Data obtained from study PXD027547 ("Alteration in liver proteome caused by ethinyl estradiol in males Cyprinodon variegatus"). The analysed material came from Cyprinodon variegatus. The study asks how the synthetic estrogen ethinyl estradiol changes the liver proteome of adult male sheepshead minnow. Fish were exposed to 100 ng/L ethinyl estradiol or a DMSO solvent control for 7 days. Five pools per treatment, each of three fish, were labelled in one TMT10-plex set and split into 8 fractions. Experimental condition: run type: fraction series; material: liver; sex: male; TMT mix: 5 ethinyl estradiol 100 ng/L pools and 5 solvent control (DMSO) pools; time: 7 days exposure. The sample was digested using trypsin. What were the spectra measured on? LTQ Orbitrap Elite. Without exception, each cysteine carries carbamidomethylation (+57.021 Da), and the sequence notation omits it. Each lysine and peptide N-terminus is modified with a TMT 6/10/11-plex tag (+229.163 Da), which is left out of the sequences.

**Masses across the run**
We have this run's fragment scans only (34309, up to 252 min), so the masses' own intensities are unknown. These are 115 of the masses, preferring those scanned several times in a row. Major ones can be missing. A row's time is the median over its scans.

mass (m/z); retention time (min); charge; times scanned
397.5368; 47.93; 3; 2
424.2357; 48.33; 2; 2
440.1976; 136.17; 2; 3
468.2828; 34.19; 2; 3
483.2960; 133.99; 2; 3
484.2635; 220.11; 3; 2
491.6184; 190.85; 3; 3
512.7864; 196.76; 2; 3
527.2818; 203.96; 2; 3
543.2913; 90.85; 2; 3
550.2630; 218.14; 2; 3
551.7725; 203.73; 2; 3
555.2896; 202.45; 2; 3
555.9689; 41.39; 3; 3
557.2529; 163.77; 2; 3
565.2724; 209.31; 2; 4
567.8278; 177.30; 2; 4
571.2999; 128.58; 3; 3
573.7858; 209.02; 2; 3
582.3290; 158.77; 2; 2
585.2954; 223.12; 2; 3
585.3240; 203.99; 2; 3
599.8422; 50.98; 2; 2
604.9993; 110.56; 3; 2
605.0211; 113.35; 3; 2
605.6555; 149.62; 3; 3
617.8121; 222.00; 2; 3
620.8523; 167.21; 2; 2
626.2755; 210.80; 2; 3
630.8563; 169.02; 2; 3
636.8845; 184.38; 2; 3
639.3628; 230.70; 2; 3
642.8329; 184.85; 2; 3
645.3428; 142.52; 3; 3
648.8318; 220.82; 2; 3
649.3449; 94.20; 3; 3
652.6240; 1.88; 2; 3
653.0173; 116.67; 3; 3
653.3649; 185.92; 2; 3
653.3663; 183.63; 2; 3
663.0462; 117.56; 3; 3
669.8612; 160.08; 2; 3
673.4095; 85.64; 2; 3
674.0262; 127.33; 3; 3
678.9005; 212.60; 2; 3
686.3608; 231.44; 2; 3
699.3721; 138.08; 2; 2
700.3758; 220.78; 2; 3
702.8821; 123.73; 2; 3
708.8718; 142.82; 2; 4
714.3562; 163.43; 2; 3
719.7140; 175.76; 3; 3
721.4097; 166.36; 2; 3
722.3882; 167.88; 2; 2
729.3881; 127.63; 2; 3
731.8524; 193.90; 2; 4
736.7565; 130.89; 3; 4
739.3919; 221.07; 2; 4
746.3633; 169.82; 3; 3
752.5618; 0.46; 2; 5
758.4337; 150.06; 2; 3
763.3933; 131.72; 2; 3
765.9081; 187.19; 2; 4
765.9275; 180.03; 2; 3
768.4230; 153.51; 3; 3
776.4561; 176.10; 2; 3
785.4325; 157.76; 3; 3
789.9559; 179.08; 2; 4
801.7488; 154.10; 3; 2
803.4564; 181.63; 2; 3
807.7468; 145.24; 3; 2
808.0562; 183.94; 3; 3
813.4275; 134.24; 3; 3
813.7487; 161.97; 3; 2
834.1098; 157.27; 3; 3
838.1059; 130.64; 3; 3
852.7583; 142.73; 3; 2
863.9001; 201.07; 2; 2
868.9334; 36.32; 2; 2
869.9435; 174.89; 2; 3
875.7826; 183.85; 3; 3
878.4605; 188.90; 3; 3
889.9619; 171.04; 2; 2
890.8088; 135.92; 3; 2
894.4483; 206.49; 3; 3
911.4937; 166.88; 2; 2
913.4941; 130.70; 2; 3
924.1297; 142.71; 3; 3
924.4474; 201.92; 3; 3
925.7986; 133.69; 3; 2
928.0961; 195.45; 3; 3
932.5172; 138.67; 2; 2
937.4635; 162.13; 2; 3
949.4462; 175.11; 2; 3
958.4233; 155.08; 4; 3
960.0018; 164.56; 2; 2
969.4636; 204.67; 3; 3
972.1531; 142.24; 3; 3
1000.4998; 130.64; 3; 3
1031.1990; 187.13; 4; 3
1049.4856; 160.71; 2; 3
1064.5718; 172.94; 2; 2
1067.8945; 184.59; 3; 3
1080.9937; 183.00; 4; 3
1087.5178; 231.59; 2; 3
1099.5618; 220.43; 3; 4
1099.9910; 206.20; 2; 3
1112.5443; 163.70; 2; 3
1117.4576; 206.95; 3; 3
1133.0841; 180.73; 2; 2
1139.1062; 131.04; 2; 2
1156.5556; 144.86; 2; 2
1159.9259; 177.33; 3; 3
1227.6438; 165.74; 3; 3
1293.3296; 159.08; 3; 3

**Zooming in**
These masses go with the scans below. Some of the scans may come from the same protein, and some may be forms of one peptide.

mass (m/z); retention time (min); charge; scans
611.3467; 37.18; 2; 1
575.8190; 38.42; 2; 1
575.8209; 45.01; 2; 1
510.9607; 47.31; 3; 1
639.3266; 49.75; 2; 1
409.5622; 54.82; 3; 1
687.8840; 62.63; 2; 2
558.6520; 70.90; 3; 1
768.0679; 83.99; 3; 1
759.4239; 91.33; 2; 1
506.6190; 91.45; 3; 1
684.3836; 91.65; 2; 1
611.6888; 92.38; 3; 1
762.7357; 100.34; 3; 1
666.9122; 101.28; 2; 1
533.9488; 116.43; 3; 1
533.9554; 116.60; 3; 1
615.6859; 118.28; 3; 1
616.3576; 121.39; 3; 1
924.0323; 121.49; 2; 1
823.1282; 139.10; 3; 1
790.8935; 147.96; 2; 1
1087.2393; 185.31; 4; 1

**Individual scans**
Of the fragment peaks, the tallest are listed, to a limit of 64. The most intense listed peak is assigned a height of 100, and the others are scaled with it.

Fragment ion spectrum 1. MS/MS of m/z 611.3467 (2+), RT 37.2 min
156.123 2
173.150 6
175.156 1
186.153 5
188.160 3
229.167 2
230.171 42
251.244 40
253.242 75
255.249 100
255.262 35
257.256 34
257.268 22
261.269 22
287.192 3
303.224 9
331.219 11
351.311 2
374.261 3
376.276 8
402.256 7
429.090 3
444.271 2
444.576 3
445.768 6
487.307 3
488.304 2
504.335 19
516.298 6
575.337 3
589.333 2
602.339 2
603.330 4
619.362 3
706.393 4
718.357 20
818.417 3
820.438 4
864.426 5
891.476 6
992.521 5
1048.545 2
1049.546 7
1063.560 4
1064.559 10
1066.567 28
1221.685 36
Proposed peptides:
1. TANSDQK 99%
Source protein: 60 kDa heat shock protein, mitochondrial (A0A3Q2DP15)
What each peak is: 230.17 cleaved tag; 303.22 a(1); 331.22 b(1); 374.26 a(2); 376.28 y(1); 402.26 b(2); 487.31 y(2)-NH3; 488.30 a(3); 504.34 y(2); 516.30 b(3); 575.34 a(4); 602.34 precursor-H2O^2+; 603.33 b(4); 619.36 y(3); 706.39 y(4); 718.36 b(5); 820.44 y(5); 891.48 y(6); 1221.69 precursor

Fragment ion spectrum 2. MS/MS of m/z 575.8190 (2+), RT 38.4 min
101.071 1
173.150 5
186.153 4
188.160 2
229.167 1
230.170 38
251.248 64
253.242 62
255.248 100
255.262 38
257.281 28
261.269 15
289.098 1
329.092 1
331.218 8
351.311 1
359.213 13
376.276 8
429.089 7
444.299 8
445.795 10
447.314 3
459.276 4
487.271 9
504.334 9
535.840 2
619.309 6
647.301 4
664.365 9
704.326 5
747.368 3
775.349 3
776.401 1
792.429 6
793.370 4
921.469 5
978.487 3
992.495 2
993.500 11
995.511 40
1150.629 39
Proposed peptides:
1. AADCAGK 80%
2. AADCGAK 10%
3. another sequence or form 10%
These differ by one swap of neighbours.
Source protein: SEC24 homolog C, COPII coat complex component (A0A3Q2DGV4), if the peptide is right
What each peak is, assuming the first: 230.17 cleaved tag; 376.28 y(1); 459.28 a(3); 487.27 b(3); 504.33 y(3); 619.31 a(4); 647.30 b(4); 664.37 y(4); 1150.63 precursor

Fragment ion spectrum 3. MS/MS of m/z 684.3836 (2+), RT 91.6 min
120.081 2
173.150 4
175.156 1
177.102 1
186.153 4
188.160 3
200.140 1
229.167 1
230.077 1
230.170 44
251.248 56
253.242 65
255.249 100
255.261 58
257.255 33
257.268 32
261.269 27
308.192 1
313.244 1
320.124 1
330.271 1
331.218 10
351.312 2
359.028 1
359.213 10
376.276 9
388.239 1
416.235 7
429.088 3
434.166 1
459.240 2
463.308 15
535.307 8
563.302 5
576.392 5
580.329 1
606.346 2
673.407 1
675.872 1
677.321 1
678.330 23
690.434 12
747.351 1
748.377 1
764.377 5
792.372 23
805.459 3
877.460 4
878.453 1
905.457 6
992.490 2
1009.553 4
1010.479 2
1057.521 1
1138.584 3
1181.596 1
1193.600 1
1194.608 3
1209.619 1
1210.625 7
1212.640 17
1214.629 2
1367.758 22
Proposed peptides:
1. EGFDNISK 99%
Source protein: 60 kDa heat shock protein, mitochondrial (A0A3Q2DP15)
What each peak is: 120.08 imm. F; 230.17 cleaved tag; 320.12 internal GFD; 331.22 a(1); 359.21 b(1); 376.28 y(1); 388.24 a(2); 416.24 b(2); 434.17 internal GFDN; 463.31 y(2); 535.31 a(3); 563.30 b(3); 576.39 y(3); 673.41 y(4)-NH3; 675.87 precursor-NH3^2+; 678.33 b(4); 690.43 y(4); 764.38 a(5); 792.37 b(5); 805.46 y(5); 877.46 a(6); 905.46 b(6); 992.49 b(7); 1009.55 y(7); 1367.76 precursor

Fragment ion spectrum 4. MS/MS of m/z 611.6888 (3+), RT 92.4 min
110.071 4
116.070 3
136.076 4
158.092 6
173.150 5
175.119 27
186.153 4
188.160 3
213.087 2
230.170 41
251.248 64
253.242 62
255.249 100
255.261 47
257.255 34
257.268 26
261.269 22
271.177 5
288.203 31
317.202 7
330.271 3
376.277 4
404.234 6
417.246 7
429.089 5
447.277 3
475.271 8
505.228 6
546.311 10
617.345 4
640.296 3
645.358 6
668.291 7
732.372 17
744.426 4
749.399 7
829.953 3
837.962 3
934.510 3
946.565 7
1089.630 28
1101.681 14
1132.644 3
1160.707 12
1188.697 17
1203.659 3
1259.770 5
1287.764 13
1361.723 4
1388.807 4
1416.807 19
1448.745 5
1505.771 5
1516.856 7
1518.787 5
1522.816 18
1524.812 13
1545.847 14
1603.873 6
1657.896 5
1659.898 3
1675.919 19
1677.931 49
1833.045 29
Proposed peptides:
1. SSAAADKVVEEIR 99%
Source protein: Peroxisomal multifunctional enzyme type 2 (A0A3Q2GPE7)
What each peak is: 158.09 y(1)-NH3; 175.12 y(1); 230.17 cleaved tag; 271.18 y(2)-NH3; 288.20 y(2); 317.20 b(1); 404.23 b(2); 417.25 y(3); 447.28 a(3); 475.27 b(3); 546.31 b(4); 617.35 b(5); 645.36 y(5); 732.37 b(6); 744.43 y(6); 1089.63 b(7); 1101.68 y(7); 1160.71 a(8); 1188.70 b(8); 1259.77 a(9); 1287.76 b(9); 1388.81 a(10); 1416.81 b(10); 1516.86 y(12); 1545.85 b(11); 1833.05 precursor

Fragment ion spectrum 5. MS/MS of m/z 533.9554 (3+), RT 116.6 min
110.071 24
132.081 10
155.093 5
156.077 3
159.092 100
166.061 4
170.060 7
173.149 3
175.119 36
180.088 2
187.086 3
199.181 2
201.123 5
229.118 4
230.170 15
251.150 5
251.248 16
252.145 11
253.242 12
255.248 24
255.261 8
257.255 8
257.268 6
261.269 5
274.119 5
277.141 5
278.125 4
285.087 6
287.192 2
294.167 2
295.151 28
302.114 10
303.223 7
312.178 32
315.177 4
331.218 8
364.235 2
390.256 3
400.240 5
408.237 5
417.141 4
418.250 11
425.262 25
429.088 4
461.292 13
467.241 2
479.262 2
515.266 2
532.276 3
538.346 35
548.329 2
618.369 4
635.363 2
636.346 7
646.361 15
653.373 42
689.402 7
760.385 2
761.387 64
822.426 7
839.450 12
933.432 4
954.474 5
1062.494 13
Proposed peptides:
1. TSDLDWDLIHR 90%
Source protein: Peroxisomal multifunctional enzyme type 2 (A0A3Q2GPE7)
What each peak is: 110.07 imm. H; 159.09 imm. W; 175.12 y(1); 201.12 internal DL-CO; 229.12 internal DL; 230.17 cleaved tag; 251.15 internal IH; 274.12 internal DW-CO; 294.17 y(2)-H2O; 295.15 y(2)-NH3; 302.11 internal DW; 303.22 a(1); 312.18 y(2); 331.22 b(1); 364.24 internal LIH; 390.26 a(2); 400.24 b(2)-H2O; 408.24 y(3)-NH3; 417.14 internal DWD; 418.25 b(2); 425.26 y(3); 479.26 internal DLIH; 515.27 b(3)-H2O; 538.35 y(4); 618.37 a(4); 635.36 y(5)-H2O; 636.35 y(5)-NH3; 646.36 b(4); 653.37 y(5); 761.39 b(5); 822.43 y(6)-NH3; 839.45 y(6); 954.47 y(7); 1062.49 b(7)

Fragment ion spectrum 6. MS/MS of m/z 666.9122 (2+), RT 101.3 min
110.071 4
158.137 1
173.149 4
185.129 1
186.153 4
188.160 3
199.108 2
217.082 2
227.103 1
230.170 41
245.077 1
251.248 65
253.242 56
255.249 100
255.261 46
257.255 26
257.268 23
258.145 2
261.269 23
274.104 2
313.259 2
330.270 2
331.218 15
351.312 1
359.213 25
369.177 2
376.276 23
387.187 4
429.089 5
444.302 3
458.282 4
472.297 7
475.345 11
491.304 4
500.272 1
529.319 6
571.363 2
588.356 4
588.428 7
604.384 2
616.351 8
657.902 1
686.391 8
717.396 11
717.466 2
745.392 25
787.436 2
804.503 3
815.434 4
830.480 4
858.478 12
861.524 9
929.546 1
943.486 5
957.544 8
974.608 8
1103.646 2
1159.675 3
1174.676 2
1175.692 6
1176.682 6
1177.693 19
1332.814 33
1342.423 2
Proposed peptides:
1. ELGSELVK 99%
Source protein: Peroxisomal multifunctional enzyme type 2 (A0A3Q2GPE7)
What each peak is: 230.17 cleaved tag; 258.15 internal LGS; 274.10 internal GSE; 331.22 a(1); 359.21 b(1); 376.28 y(1); 387.19 internal LGSE; 444.30 a(2); 472.30 b(2); 475.35 y(2); 529.32 b(3); 588.36 a(4); 588.43 y(3); 616.35 b(4); 657.90 precursor-H2O^2+; 717.40 a(5); 717.47 y(4); 745.39 b(5); 804.50 y(5); 830.48 a(6); 858.48 b(6); 861.52 y(6); 929.55 a(7); 957.54 b(7); 974.61 y(7); 1332.81 precursor

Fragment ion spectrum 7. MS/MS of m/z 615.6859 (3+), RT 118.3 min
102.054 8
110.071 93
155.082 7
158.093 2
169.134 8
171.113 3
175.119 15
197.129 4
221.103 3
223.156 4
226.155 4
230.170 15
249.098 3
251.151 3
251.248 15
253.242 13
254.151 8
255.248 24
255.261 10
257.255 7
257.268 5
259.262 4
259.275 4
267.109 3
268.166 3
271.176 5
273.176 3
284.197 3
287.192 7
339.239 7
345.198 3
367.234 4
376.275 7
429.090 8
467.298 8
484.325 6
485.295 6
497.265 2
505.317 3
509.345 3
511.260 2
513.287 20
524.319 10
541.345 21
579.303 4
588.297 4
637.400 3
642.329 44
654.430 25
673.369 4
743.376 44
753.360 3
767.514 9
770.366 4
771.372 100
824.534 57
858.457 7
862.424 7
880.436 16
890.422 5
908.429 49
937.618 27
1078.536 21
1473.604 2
Proposed peptides:
1. GPEEEHLGILGPVLR 99%
Source protein: ferroxidase (A0A3Q2CWC1)
What each peak is: 102.05 imm. E; 110.07 imm. H; 155.08 internal GP; 158.09 y(1)-NH3; 169.13 internal PV-CO; 171.11 internal LG; 175.12 y(1); 197.13 internal PV; 223.16 internal HL-CO; 230.17 cleaved tag; 249.10 internal EH-H2O; 251.15 internal HL; 254.15 internal GPV; 267.11 internal EH; 268.17 internal LGP; 271.18 y(5)^2+; 284.20 internal LGI; 287.19 b(1); 367.23 internal LGPV; 467.30 y(4)-NH3; 484.33 y(4); 485.30 a(3); 511.26 b(7)^2+; 513.29 b(3); 524.32 y(5)-NH3; 541.35 y(5); 637.40 y(6)-NH3; 642.33 b(4); 654.43 y(6); 743.38 a(5); 753.36 b(5)-H2O; 767.51 y(7); 771.37 b(5); 824.53 y(8); 880.44 a(6); 890.42 b(6)-H2O; 908.43 b(6); 937.62 y(9); 1078.54 b(8)

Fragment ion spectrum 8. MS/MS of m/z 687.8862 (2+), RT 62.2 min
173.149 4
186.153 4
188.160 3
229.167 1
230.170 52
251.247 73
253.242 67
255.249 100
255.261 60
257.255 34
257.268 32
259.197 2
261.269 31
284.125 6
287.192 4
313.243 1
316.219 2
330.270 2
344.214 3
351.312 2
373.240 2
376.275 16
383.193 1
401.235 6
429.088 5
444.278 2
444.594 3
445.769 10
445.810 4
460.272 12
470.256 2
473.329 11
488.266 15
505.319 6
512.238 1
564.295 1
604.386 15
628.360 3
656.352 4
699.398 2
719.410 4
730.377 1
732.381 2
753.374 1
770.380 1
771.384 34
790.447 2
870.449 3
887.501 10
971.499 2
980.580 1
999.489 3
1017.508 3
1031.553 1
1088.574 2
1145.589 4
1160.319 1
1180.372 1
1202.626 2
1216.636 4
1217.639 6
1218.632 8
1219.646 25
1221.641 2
Proposed peptides:
1. GGGSPADVEK 99%
Source protein: 60 kDa heat shock protein, mitochondrial (A0A3Q2DP15)
What each peak is: 230.17 cleaved tag; 259.20 a(1); 287.19 b(1); 316.22 a(2); 344.21 b(2); 373.24 a(3); 376.28 y(1); 401.24 b(3); 460.27 a(4); 470.26 b(4)-H2O; 488.27 b(4); 505.32 y(2); 604.39 y(3); 628.36 a(6); 656.35 b(6); 719.41 y(4); 753.37 b(7)-H2O; 771.38 b(7); 790.45 y(5); 870.45 b(8); 887.50 y(6); 971.50 a(9); 999.49 b(9); 1031.55 y(8); 1088.57 y(9)

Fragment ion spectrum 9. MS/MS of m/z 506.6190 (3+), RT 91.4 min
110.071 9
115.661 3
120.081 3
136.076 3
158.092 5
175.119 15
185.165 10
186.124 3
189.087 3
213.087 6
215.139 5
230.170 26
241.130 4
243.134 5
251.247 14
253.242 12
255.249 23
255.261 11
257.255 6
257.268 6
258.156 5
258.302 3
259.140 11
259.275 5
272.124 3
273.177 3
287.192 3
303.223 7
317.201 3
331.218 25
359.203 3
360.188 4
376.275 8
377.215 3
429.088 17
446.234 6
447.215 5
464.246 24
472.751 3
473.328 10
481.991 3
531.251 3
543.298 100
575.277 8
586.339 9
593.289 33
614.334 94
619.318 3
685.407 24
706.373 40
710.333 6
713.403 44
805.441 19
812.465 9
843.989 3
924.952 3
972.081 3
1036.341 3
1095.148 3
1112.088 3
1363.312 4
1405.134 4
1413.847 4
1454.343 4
Proposed peptides:
1. TPDAVVIESTTR 99%
Source protein: Peroxisomal multifunctional enzyme type 2 (A0A3Q2GPE7)
What each peak is: 158.09 y(1)-NH3; 175.12 y(1); 189.09 internal ST; 213.09 internal PD; 215.14 internal IE-CO; 230.17 cleaved tag; 243.13 internal IE; 258.16 y(2)-H2O; 259.14 y(2)-NH3; 303.22 a(1); 331.22 b(1); 359.20 y(3)-H2O; 360.19 y(3)-NH3; 377.22 y(3); 446.23 y(4)-H2O; 447.22 y(4)-NH3; 464.25 y(4); 543.30 b(3); 575.28 y(5)-H2O; 586.34 a(4); 593.29 y(5); 614.33 b(4); 685.41 a(5); 706.37 y(6); 713.40 b(5); 805.44 y(7); 812.47 b(6)

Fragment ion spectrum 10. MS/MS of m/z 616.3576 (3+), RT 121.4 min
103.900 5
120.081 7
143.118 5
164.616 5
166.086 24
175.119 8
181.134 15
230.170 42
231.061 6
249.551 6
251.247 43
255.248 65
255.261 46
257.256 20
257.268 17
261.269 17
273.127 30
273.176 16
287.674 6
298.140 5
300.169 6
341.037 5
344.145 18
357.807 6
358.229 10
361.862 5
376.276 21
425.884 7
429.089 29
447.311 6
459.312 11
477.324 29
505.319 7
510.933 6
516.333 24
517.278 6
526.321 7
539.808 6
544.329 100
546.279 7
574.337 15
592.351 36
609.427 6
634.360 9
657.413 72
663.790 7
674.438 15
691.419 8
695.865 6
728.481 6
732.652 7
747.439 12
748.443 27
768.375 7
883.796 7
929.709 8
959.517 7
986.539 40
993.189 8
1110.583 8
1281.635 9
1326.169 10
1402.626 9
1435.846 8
Proposed peptides:
1. GASVIVN[+0.9840]DLGVDTK 90%
Source protein: Peroxisomal multifunctional enzyme type 2 (A0A3Q2GPE7)
What each peak is: 230.17 cleaved tag; 287.67 y(3)-H2O^2+; 344.15 internal N[+0.9840]DL; 358.23 b(2); 376.28 y(1); 459.31 y(2)-H2O; 477.32 y(2); 516.33 a(4); 526.32 b(4)-H2O; 544.33 b(4); 574.34 y(3)-H2O; 592.35 y(3); 657.41 b(5); 691.42 y(4); 748.44 y(5); 959.52 y(7)-NH3; 986.54 b(8)

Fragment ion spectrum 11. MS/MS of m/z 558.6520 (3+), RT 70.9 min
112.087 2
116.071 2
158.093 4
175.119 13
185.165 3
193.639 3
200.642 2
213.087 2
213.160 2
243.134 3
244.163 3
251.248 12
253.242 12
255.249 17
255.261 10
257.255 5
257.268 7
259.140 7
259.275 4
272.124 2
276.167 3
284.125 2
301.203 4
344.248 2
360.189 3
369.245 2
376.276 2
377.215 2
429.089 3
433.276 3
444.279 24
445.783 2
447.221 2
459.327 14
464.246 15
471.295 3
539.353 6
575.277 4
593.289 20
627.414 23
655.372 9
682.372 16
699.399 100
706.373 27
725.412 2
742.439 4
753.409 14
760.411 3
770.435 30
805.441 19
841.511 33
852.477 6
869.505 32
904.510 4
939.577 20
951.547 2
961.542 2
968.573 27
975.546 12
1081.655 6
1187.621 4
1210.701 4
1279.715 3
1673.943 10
Compared with scan 9, this peptide measures about 156.10 Da heavier. The peaks in common include scan 9's y(1), y(3), y(4), y(5), y(6) and y(7). Moved by the same mass: that scan's b(3) to 699.40 (b(4) here), b(4) to 770.44 (b(5) here), b(5) to 869.51 (b(6) here), b(6) to 968.57 (b(7) here).
Proposed peptides:
1. RTPDAVVIESTTR 99%
Source protein: Peroxisomal multifunctional enzyme type 2 (A0A3Q2GPE7)
What each peak is: 112.09 imm. R-NH3; 158.09 y(1)-NH3; 175.12 y(1); 185.17 internal VI-CO; 193.64 b(1)^2+; 213.09 internal PD; 213.16 internal VI; 243.13 internal IE; 244.16 b(2)^2+; 259.14 y(2)-NH3; 276.17 y(2); 284.13 internal PDA; 360.19 y(3)-NH3; 377.22 y(3); 447.22 y(4)-NH3; 459.33 a(2); 464.25 y(4); 575.28 y(5)-H2O; 593.29 y(5); 682.37 b(4)-NH3; 699.40 b(4); 706.37 y(6); 742.44 a(5); 753.41 b(5)-NH3; 770.44 b(5); 805.44 y(7); 841.51 a(6); 852.48 b(6)-NH3; 869.51 b(6); 904.51 y(8); 951.55 b(7)-NH3; 968.57 b(7); 975.55 y(9); 1081.66 b(8); 1187.62 y(11); 1210.70 b(9); 1279.72 b(10)-H2O; 1673.94 precursor

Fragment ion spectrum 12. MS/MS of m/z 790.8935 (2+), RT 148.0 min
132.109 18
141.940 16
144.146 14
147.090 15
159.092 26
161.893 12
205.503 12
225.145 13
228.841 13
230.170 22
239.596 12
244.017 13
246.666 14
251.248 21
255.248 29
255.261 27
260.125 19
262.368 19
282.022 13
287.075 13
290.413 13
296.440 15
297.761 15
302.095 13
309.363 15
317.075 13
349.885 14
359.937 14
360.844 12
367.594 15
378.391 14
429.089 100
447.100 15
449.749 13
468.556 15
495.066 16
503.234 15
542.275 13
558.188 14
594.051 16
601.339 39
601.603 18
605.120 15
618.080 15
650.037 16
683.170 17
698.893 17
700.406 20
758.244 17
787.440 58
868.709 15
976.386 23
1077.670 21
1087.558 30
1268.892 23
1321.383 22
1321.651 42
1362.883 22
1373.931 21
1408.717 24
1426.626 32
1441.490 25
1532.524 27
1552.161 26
Proposed peptides:
1. IEEVSWNYAPSG 55%
2. another sequence or form 45%
Source protein: ferroxidase (A0A3Q2CWC1), if the peptide is right
What each peak is: 159.09 imm. W; 230.17 cleaved tag; 260.13 y(3); 601.34 b(3); 700.41 b(4); 787.44 b(5); 1087.56 b(7); 1321.65 b(9)

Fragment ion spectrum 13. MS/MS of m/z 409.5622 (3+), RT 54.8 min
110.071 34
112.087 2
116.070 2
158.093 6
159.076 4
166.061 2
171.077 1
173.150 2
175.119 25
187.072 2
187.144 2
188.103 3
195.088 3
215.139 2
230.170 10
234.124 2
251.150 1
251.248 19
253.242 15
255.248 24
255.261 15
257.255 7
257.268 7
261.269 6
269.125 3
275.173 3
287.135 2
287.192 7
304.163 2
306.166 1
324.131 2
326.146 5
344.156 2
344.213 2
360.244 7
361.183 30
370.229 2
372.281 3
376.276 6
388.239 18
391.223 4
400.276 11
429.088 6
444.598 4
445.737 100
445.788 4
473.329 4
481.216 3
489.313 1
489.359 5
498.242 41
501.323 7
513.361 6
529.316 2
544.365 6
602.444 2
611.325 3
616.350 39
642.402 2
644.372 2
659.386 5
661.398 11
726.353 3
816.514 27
Proposed peptides:
1. GTLDLHGER 99%
Source protein: ferroxidase (A0A3Q2CWC1)
What each peak is: 110.07 imm. H; 112.09 imm. R-NH3; 158.09 y(1)-NH3; 159.08 internal GE-CO; 175.12 y(1); 187.07 internal GE; 187.14 internal TL-CO; 195.09 internal HG; 215.14 internal TL; 230.17 cleaved tag; 251.15 internal LH; 287.14 y(2)-NH3; 287.19 b(1); 304.16 y(2); 306.17 y(5)^2+; 324.13 internal HGE; 344.16 y(3)-NH3; 360.24 a(2); 361.18 y(3); 370.23 b(2)-H2O; 388.24 b(2); 473.33 a(3); 481.22 y(4)-NH3; 498.24 y(4); 501.32 b(3); 611.33 y(5); 616.35 b(4); 726.35 y(6)

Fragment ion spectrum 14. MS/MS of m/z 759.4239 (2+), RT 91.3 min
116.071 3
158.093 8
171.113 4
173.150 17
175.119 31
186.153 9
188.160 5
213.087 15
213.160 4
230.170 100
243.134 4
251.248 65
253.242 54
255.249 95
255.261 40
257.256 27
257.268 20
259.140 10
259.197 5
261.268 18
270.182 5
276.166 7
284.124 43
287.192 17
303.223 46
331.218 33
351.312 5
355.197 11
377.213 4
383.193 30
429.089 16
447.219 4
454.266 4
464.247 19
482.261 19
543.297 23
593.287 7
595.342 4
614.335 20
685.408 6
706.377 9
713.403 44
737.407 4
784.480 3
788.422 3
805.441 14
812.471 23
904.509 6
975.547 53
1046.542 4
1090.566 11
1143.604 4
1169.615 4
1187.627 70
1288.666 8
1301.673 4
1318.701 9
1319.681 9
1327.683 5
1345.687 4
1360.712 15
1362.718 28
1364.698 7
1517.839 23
Same neutral mass as scan 9, at another charge and at about the same time. The peaks in common include scan 9's b(5), b(6), y(1), y(3), y(4), y(5), y(6) and y(7).
Proposed peptides:
1. TPDAVVIESTTR 99%
Source protein: Peroxisomal multifunctional enzyme type 2 (A0A3Q2GPE7)
What each peak is: 158.09 y(1)-NH3; 175.12 y(1); 230.17 cleaved tag; 259.14 y(2)-NH3; 270.18 internal AVV; 276.17 y(2); 284.12 internal PDA; 303.22 a(1); 331.22 b(1); 377.21 y(3); 383.19 internal PDAV; 447.22 y(4)-NH3; 464.25 y(4); 482.26 internal PDAVV; 543.30 b(3); 593.29 y(5); 595.34 internal PDAVVI; 614.34 b(4); 685.41 a(5); 706.38 y(6); 713.40 b(5); 784.48 a(6); 788.42 y(7)-NH3; 805.44 y(7); 812.47 b(6); 904.51 y(8); 975.55 y(9); 1090.57 y(10); 1169.62 y(11)-H2O; 1187.63 y(11); 1517.84 precursor

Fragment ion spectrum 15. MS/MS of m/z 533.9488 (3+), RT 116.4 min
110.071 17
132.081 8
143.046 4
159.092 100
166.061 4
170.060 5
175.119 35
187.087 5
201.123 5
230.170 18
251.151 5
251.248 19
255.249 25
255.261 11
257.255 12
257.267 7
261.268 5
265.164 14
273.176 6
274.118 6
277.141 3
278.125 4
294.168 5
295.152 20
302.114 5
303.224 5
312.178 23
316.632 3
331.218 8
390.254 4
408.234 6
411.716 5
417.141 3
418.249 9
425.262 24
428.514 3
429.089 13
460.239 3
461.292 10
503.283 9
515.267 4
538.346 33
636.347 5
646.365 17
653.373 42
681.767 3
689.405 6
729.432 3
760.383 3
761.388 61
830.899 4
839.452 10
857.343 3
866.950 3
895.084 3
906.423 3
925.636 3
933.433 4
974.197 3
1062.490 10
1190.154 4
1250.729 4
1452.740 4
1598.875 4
The same precursor as scan 5 and at about the same time. The peaks in common include that scan's b(5), b(7), y(1), y(2), y(3), y(4), y(5) and y(6).
Proposed peptides:
1. TSDLDWDLIHR 99%
Source protein: Peroxisomal multifunctional enzyme type 2 (A0A3Q2GPE7)
What each peak is: 110.07 imm. H; 159.09 imm. W; 175.12 y(1); 230.17 cleaved tag; 251.15 internal IH; 274.12 internal DW-CO; 294.17 y(2)-H2O; 295.15 y(2)-NH3; 302.11 internal DW; 303.22 a(1); 312.18 y(2); 331.22 b(1); 390.25 a(2); 408.23 y(3)-NH3; 411.72 y(6)-NH3^2+; 417.14 internal DWD; 418.25 b(2); 425.26 y(3); 515.27 b(3)-H2O; 538.35 y(4); 636.35 y(5)-NH3; 646.37 b(4); 653.37 y(5); 761.39 b(5); 839.45 y(6); 1062.49 b(7)

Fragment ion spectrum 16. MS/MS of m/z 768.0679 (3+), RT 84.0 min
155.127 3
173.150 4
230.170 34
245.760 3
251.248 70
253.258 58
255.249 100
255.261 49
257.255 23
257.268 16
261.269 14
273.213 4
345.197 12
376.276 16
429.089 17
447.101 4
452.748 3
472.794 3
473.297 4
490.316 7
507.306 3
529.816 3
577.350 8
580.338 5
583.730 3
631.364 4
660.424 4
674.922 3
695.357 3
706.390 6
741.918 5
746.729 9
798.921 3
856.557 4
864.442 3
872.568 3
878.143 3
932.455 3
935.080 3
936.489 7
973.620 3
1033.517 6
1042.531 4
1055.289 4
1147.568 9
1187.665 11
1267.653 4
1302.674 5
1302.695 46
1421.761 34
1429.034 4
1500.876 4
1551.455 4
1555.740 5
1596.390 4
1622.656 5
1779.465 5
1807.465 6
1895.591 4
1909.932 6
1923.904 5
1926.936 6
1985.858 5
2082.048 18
Proposed peptides:
1. DLKENEDFM[+15.9949]ESNK 99%
Source protein: ferroxidase (A0A3Q2CWC1)
What each peak is: 230.17 cleaved tag; 345.20 b(1); 376.28 y(1); 472.79 b(4)^2+; 473.30 y(2)-NH3; 490.32 y(2); 529.82 b(5)^2+; 577.35 y(3); 706.39 y(4); 746.73 precursor-CH4SO^3+; 1187.67 b(6); 1302.70 b(7)

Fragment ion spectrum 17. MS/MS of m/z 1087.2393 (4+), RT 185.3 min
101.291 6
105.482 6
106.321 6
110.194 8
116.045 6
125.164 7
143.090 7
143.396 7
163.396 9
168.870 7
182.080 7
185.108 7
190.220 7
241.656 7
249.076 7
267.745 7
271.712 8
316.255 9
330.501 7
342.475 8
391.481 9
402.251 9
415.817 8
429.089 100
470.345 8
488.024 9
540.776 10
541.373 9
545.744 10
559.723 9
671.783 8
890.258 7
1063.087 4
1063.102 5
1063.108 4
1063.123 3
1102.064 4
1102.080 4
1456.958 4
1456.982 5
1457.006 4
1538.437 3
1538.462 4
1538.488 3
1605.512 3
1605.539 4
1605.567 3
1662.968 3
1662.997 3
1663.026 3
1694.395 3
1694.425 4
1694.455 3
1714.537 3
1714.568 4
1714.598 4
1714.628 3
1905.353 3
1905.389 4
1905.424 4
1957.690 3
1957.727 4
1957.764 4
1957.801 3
Proposed peptides: not identified

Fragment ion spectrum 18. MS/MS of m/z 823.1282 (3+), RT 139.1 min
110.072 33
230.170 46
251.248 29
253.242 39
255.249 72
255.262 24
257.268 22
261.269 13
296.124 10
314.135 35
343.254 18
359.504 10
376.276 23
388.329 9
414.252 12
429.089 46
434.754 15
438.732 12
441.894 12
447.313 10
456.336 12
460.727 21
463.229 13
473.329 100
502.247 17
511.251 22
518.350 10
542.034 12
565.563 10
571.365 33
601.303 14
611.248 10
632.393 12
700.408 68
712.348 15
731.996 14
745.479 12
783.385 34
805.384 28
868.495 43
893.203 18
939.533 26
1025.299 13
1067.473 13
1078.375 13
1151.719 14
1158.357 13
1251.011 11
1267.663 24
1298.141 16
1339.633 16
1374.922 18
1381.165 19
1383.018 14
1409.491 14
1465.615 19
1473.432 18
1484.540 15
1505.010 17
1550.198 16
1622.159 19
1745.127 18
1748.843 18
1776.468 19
Proposed peptides:
1. LLDEPAAEAGAPTDVTTLPK 90%
Source protein: Thymopoietin b (A0A3Q2CQ06)
What each peak is: 230.17 cleaved tag; 296.12 internal PTD-H2O; 314.14 internal PTD; 343.25 b(1); 376.28 y(1); 456.34 b(2); 473.33 y(2); 571.37 b(3); 700.41 b(4); 868.50 b(6); 939.53 b(7); 1267.66 b(11)

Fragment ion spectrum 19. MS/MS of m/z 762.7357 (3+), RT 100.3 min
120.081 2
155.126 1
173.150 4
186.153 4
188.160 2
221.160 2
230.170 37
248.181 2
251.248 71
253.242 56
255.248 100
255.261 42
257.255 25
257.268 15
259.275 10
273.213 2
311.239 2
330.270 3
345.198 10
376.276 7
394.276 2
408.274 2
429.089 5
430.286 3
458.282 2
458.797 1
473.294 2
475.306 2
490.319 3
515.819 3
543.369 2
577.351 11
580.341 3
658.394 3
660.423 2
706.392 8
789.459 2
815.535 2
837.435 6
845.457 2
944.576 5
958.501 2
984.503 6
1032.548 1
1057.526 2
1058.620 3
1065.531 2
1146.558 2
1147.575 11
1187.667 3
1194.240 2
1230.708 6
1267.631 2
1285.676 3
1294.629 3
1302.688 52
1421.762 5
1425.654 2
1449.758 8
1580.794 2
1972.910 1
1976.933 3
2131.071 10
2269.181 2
Compared with scan 16, this peptide measures about 16.00 Da lighter. Shared peaks include that scan's b(1), b(6), b(7), y(1), y(2), y(3) and y(4).
Proposed peptides:
1. DLKENEDFMESNK 99%
Source protein: ferroxidase (A0A3Q2CWC1)
What each peak is: 120.08 imm. F; 230.17 cleaved tag; 345.20 b(1); 376.28 y(1); 408.27 b(3)^2+; 430.29 a(2); 458.28 b(2); 473.29 y(2)-NH3; 490.32 y(2); 577.35 y(3); 706.39 y(4); 815.54 b(3); 837.44 y(5); 944.58 b(4); 984.50 y(6); 1058.62 b(5); 1187.67 b(6); 1285.68 b(7)-NH3; 1302.69 b(7); 1421.76 a(8); 1449.76 b(8); 1580.79 b(9)

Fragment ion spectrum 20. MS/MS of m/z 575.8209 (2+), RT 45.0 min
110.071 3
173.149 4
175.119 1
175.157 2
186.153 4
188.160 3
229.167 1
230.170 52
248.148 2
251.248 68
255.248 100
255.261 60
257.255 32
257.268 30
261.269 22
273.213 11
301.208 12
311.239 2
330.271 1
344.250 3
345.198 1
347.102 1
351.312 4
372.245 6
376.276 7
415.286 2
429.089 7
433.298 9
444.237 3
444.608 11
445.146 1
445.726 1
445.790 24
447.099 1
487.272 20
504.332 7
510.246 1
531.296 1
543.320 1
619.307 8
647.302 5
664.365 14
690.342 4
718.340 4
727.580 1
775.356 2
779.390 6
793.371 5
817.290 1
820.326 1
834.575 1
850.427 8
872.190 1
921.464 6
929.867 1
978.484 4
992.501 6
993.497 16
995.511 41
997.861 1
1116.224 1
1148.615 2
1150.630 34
Proposed peptides:
1. AADCAGK 99%
Source protein: SEC24 homolog C, COPII coat complex component (A0A3Q2DGV4)
What each peak is: 230.17 cleaved tag; 273.21 a(1); 301.21 b(1); 344.25 a(2); 372.25 b(2); 376.28 y(1); 415.29 y(2)-H2O; 433.30 y(2); 487.27 b(3); 504.33 y(3); 619.31 a(4); 647.30 b(4); 664.37 y(4); 690.34 a(5); 718.34 b(5); 775.36 b(6); 779.39 y(5); 850.43 y(6); 1150.63 precursor

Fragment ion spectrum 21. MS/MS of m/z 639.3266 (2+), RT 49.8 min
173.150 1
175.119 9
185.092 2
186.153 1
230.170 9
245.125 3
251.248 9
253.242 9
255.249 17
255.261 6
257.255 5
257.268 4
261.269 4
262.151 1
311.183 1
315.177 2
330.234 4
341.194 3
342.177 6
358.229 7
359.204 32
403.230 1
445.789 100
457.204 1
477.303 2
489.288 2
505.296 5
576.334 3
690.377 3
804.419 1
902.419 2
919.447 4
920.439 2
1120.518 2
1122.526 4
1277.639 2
Proposed peptides:
1. QFANNDPSR 99%
Source protein: Peroxisomal multifunctional enzyme type 2 (A0A3Q2GPE7)
What each peak is: 175.12 y(1); 230.17 cleaved tag; 245.13 y(2)-NH3; 262.15 y(2); 330.23 a(1); 341.19 y(3)-H2O; 342.18 y(3)-NH3; 358.23 b(1); 359.20 y(3); 457.20 y(4)-NH3; 477.30 a(2); 505.30 b(2); 576.33 b(3); 690.38 b(4); 804.42 b(5); 902.42 b(6)-NH3; 919.45 b(6); 1277.64 precursor

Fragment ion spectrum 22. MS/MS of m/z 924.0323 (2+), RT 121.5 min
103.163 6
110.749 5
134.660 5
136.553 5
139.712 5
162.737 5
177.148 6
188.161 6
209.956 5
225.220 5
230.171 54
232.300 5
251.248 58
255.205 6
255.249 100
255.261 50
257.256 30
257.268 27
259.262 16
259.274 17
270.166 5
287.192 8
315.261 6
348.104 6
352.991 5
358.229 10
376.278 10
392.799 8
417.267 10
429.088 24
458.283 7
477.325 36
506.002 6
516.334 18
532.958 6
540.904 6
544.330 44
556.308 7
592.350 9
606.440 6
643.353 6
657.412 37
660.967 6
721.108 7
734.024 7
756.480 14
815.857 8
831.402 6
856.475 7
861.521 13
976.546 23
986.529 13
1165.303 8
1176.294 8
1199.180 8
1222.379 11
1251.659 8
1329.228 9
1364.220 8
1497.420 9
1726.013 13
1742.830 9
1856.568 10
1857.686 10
The same neutral mass as scan 10, in a different charge state and at about the same time. Recurring here: scan 10's b(2), b(4), b(5), b(8), y(1), y(2) and y(3).
Proposed peptides:
1. GASVIVN[+0.9840]DLGVDTK 90%
Source protein: Peroxisomal multifunctional enzyme type 2 (A0A3Q2GPE7)
What each peak is: 230.17 cleaved tag; 287.19 b(1); 358.23 b(2); 376.28 y(1); 417.27 a(3); 477.33 y(2); 516.33 a(4); 544.33 b(4); 592.35 y(3); 657.41 b(5); 756.48 b(6); 861.52 y(6); 976.55 y(7); 986.53 b(8)

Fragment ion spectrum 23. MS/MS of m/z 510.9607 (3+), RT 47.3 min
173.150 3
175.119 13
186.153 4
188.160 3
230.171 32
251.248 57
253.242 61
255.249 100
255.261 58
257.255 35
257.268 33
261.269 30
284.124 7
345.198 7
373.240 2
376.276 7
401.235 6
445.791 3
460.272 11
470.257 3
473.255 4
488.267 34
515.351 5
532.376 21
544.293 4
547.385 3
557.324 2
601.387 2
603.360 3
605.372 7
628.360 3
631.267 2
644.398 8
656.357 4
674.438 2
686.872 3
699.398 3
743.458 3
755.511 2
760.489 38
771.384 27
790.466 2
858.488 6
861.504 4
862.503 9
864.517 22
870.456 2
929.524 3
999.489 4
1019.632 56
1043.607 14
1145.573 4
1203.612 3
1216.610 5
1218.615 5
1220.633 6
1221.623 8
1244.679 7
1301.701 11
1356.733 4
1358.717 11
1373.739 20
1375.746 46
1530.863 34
Relative to scan 8, this peptide measures about 156.10 Da heavier. The peaks in common include scan 8's b(3), b(4), b(6), b(7), b(8) and b(9). Shifted by that mass: that scan's y(1) to 532.38 (y(2) here), y(3) to 760.49 (y(4) here), y(6) to 1043.61 (y(7) here), y(9) to 1244.68 (y(10) here).
Proposed peptides:
1. GGGSPADVEKR 99%
Source protein: 60 kDa heat shock protein, mitochondrial (A0A3Q2DP15)
What each peak is: 175.12 y(1); 230.17 cleaved tag; 284.12 internal PAD; 373.24 a(3); 401.24 b(3); 460.27 a(4); 470.26 b(4)-H2O; 488.27 b(4); 515.35 y(2)-NH3; 532.38 y(2); 628.36 a(6); 644.40 y(3)-NH3; 656.36 b(6); 743.46 y(4)-NH3; 760.49 y(4); 771.38 b(7); 858.49 y(5)-NH3; 870.46 b(8); 929.52 y(6)-NH3; 999.49 b(9); 1043.61 y(7); 1244.68 y(10); 1530.86 precursor

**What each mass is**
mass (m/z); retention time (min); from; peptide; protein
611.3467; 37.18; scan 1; TANSDQK; 60 kDa heat shock protein, mitochondrial (A0A3Q2DP15)
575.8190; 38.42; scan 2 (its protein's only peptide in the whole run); AADCAGK (uncertain); SEC24 homolog C, COPII coat complex component (A0A3Q2DGV4), if the peptide is right (rests on one peptide)
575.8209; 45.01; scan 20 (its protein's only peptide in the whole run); AADCAGK; SEC24 homolog C, COPII coat complex component (A0A3Q2DGV4) (rests on one peptide)
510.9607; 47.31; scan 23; GGGSPADVEKR; 60 kDa heat shock protein, mitochondrial (A0A3Q2DP15)
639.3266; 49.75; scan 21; QFANNDPSR; Peroxisomal multifunctional enzyme type 2 (A0A3Q2GPE7)
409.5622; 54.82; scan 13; GTLDLHGER; ferroxidase (A0A3Q2CWC1)
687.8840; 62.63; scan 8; GGGSPADVEK; 60 kDa heat shock protein, mitochondrial (A0A3Q2DP15)
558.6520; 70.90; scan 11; RTPDAVVIESTTR; Peroxisomal multifunctional enzyme type 2 (A0A3Q2GPE7)
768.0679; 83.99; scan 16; DLKENEDFM[+15.9949]ESNK; ferroxidase (A0A3Q2CWC1)
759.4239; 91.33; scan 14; TPDAVVIESTTR; Peroxisomal multifunctional enzyme type 2 (A0A3Q2GPE7)
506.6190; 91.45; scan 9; TPDAVVIESTTR; Peroxisomal multifunctional enzyme type 2 (A0A3Q2GPE7)
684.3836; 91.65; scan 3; EGFDNISK; 60 kDa heat shock protein, mitochondrial (A0A3Q2DP15)
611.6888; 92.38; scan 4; SSAAADKVVEEIR; Peroxisomal multifunctional enzyme type 2 (A0A3Q2GPE7)
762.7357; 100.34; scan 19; DLKENEDFMESNK; ferroxidase (A0A3Q2CWC1)
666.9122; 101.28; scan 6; ELGSELVK; Peroxisomal multifunctional enzyme type 2 (A0A3Q2GPE7)
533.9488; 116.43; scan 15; TSDLDWDLIHR; Peroxisomal multifunctional enzyme type 2 (A0A3Q2GPE7)
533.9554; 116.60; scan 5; TSDLDWDLIHR; Peroxisomal multifunctional enzyme type 2 (A0A3Q2GPE7)
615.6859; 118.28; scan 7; GPEEEHLGILGPVLR; ferroxidase (A0A3Q2CWC1)
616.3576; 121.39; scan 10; GASVIVN[+0.9840]DLGVDTK; Peroxisomal multifunctional enzyme type 2 (A0A3Q2GPE7)
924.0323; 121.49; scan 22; GASVIVN[+0.9840]DLGVDTK; Peroxisomal multifunctional enzyme type 2 (A0A3Q2GPE7)
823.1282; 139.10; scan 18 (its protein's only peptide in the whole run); LLDEPAAEAGAPTDVTTLPK; Thymopoietin b (A0A3Q2CQ06) (rests on one peptide)
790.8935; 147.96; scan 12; IEEVSWNYAPSG (uncertain); ferroxidase (A0A3Q2CWC1), if the peptide is right
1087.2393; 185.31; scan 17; unknown; -

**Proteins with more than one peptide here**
- Scans 1, 3, 8 and 23: 4 peptides of 60 kDa heat shock protein, mitochondrial (A0A3Q2DP15). These scans cover residues 126-133, 360-370 and 456-462 of its 575 residues.
- Scans 4, 5, 6, 9, 10, 11, 14, 15, 21 and 22: 7 peptides of Peroxisomal multifunctional enzyme type 2 (A0A3Q2GPE7). These scans cover residues 31-44, 49-61, 109-119, 488-500, 548-556 and 638-645 of its 737 residues.
- Scans 7, 13, 16 and 19: 3 peptides of ferroxidase (A0A3Q2CWC1). These scans cover residues 205-213, 248-260 and 431-445 of its 1071 residues. Scan 12 may belong here too.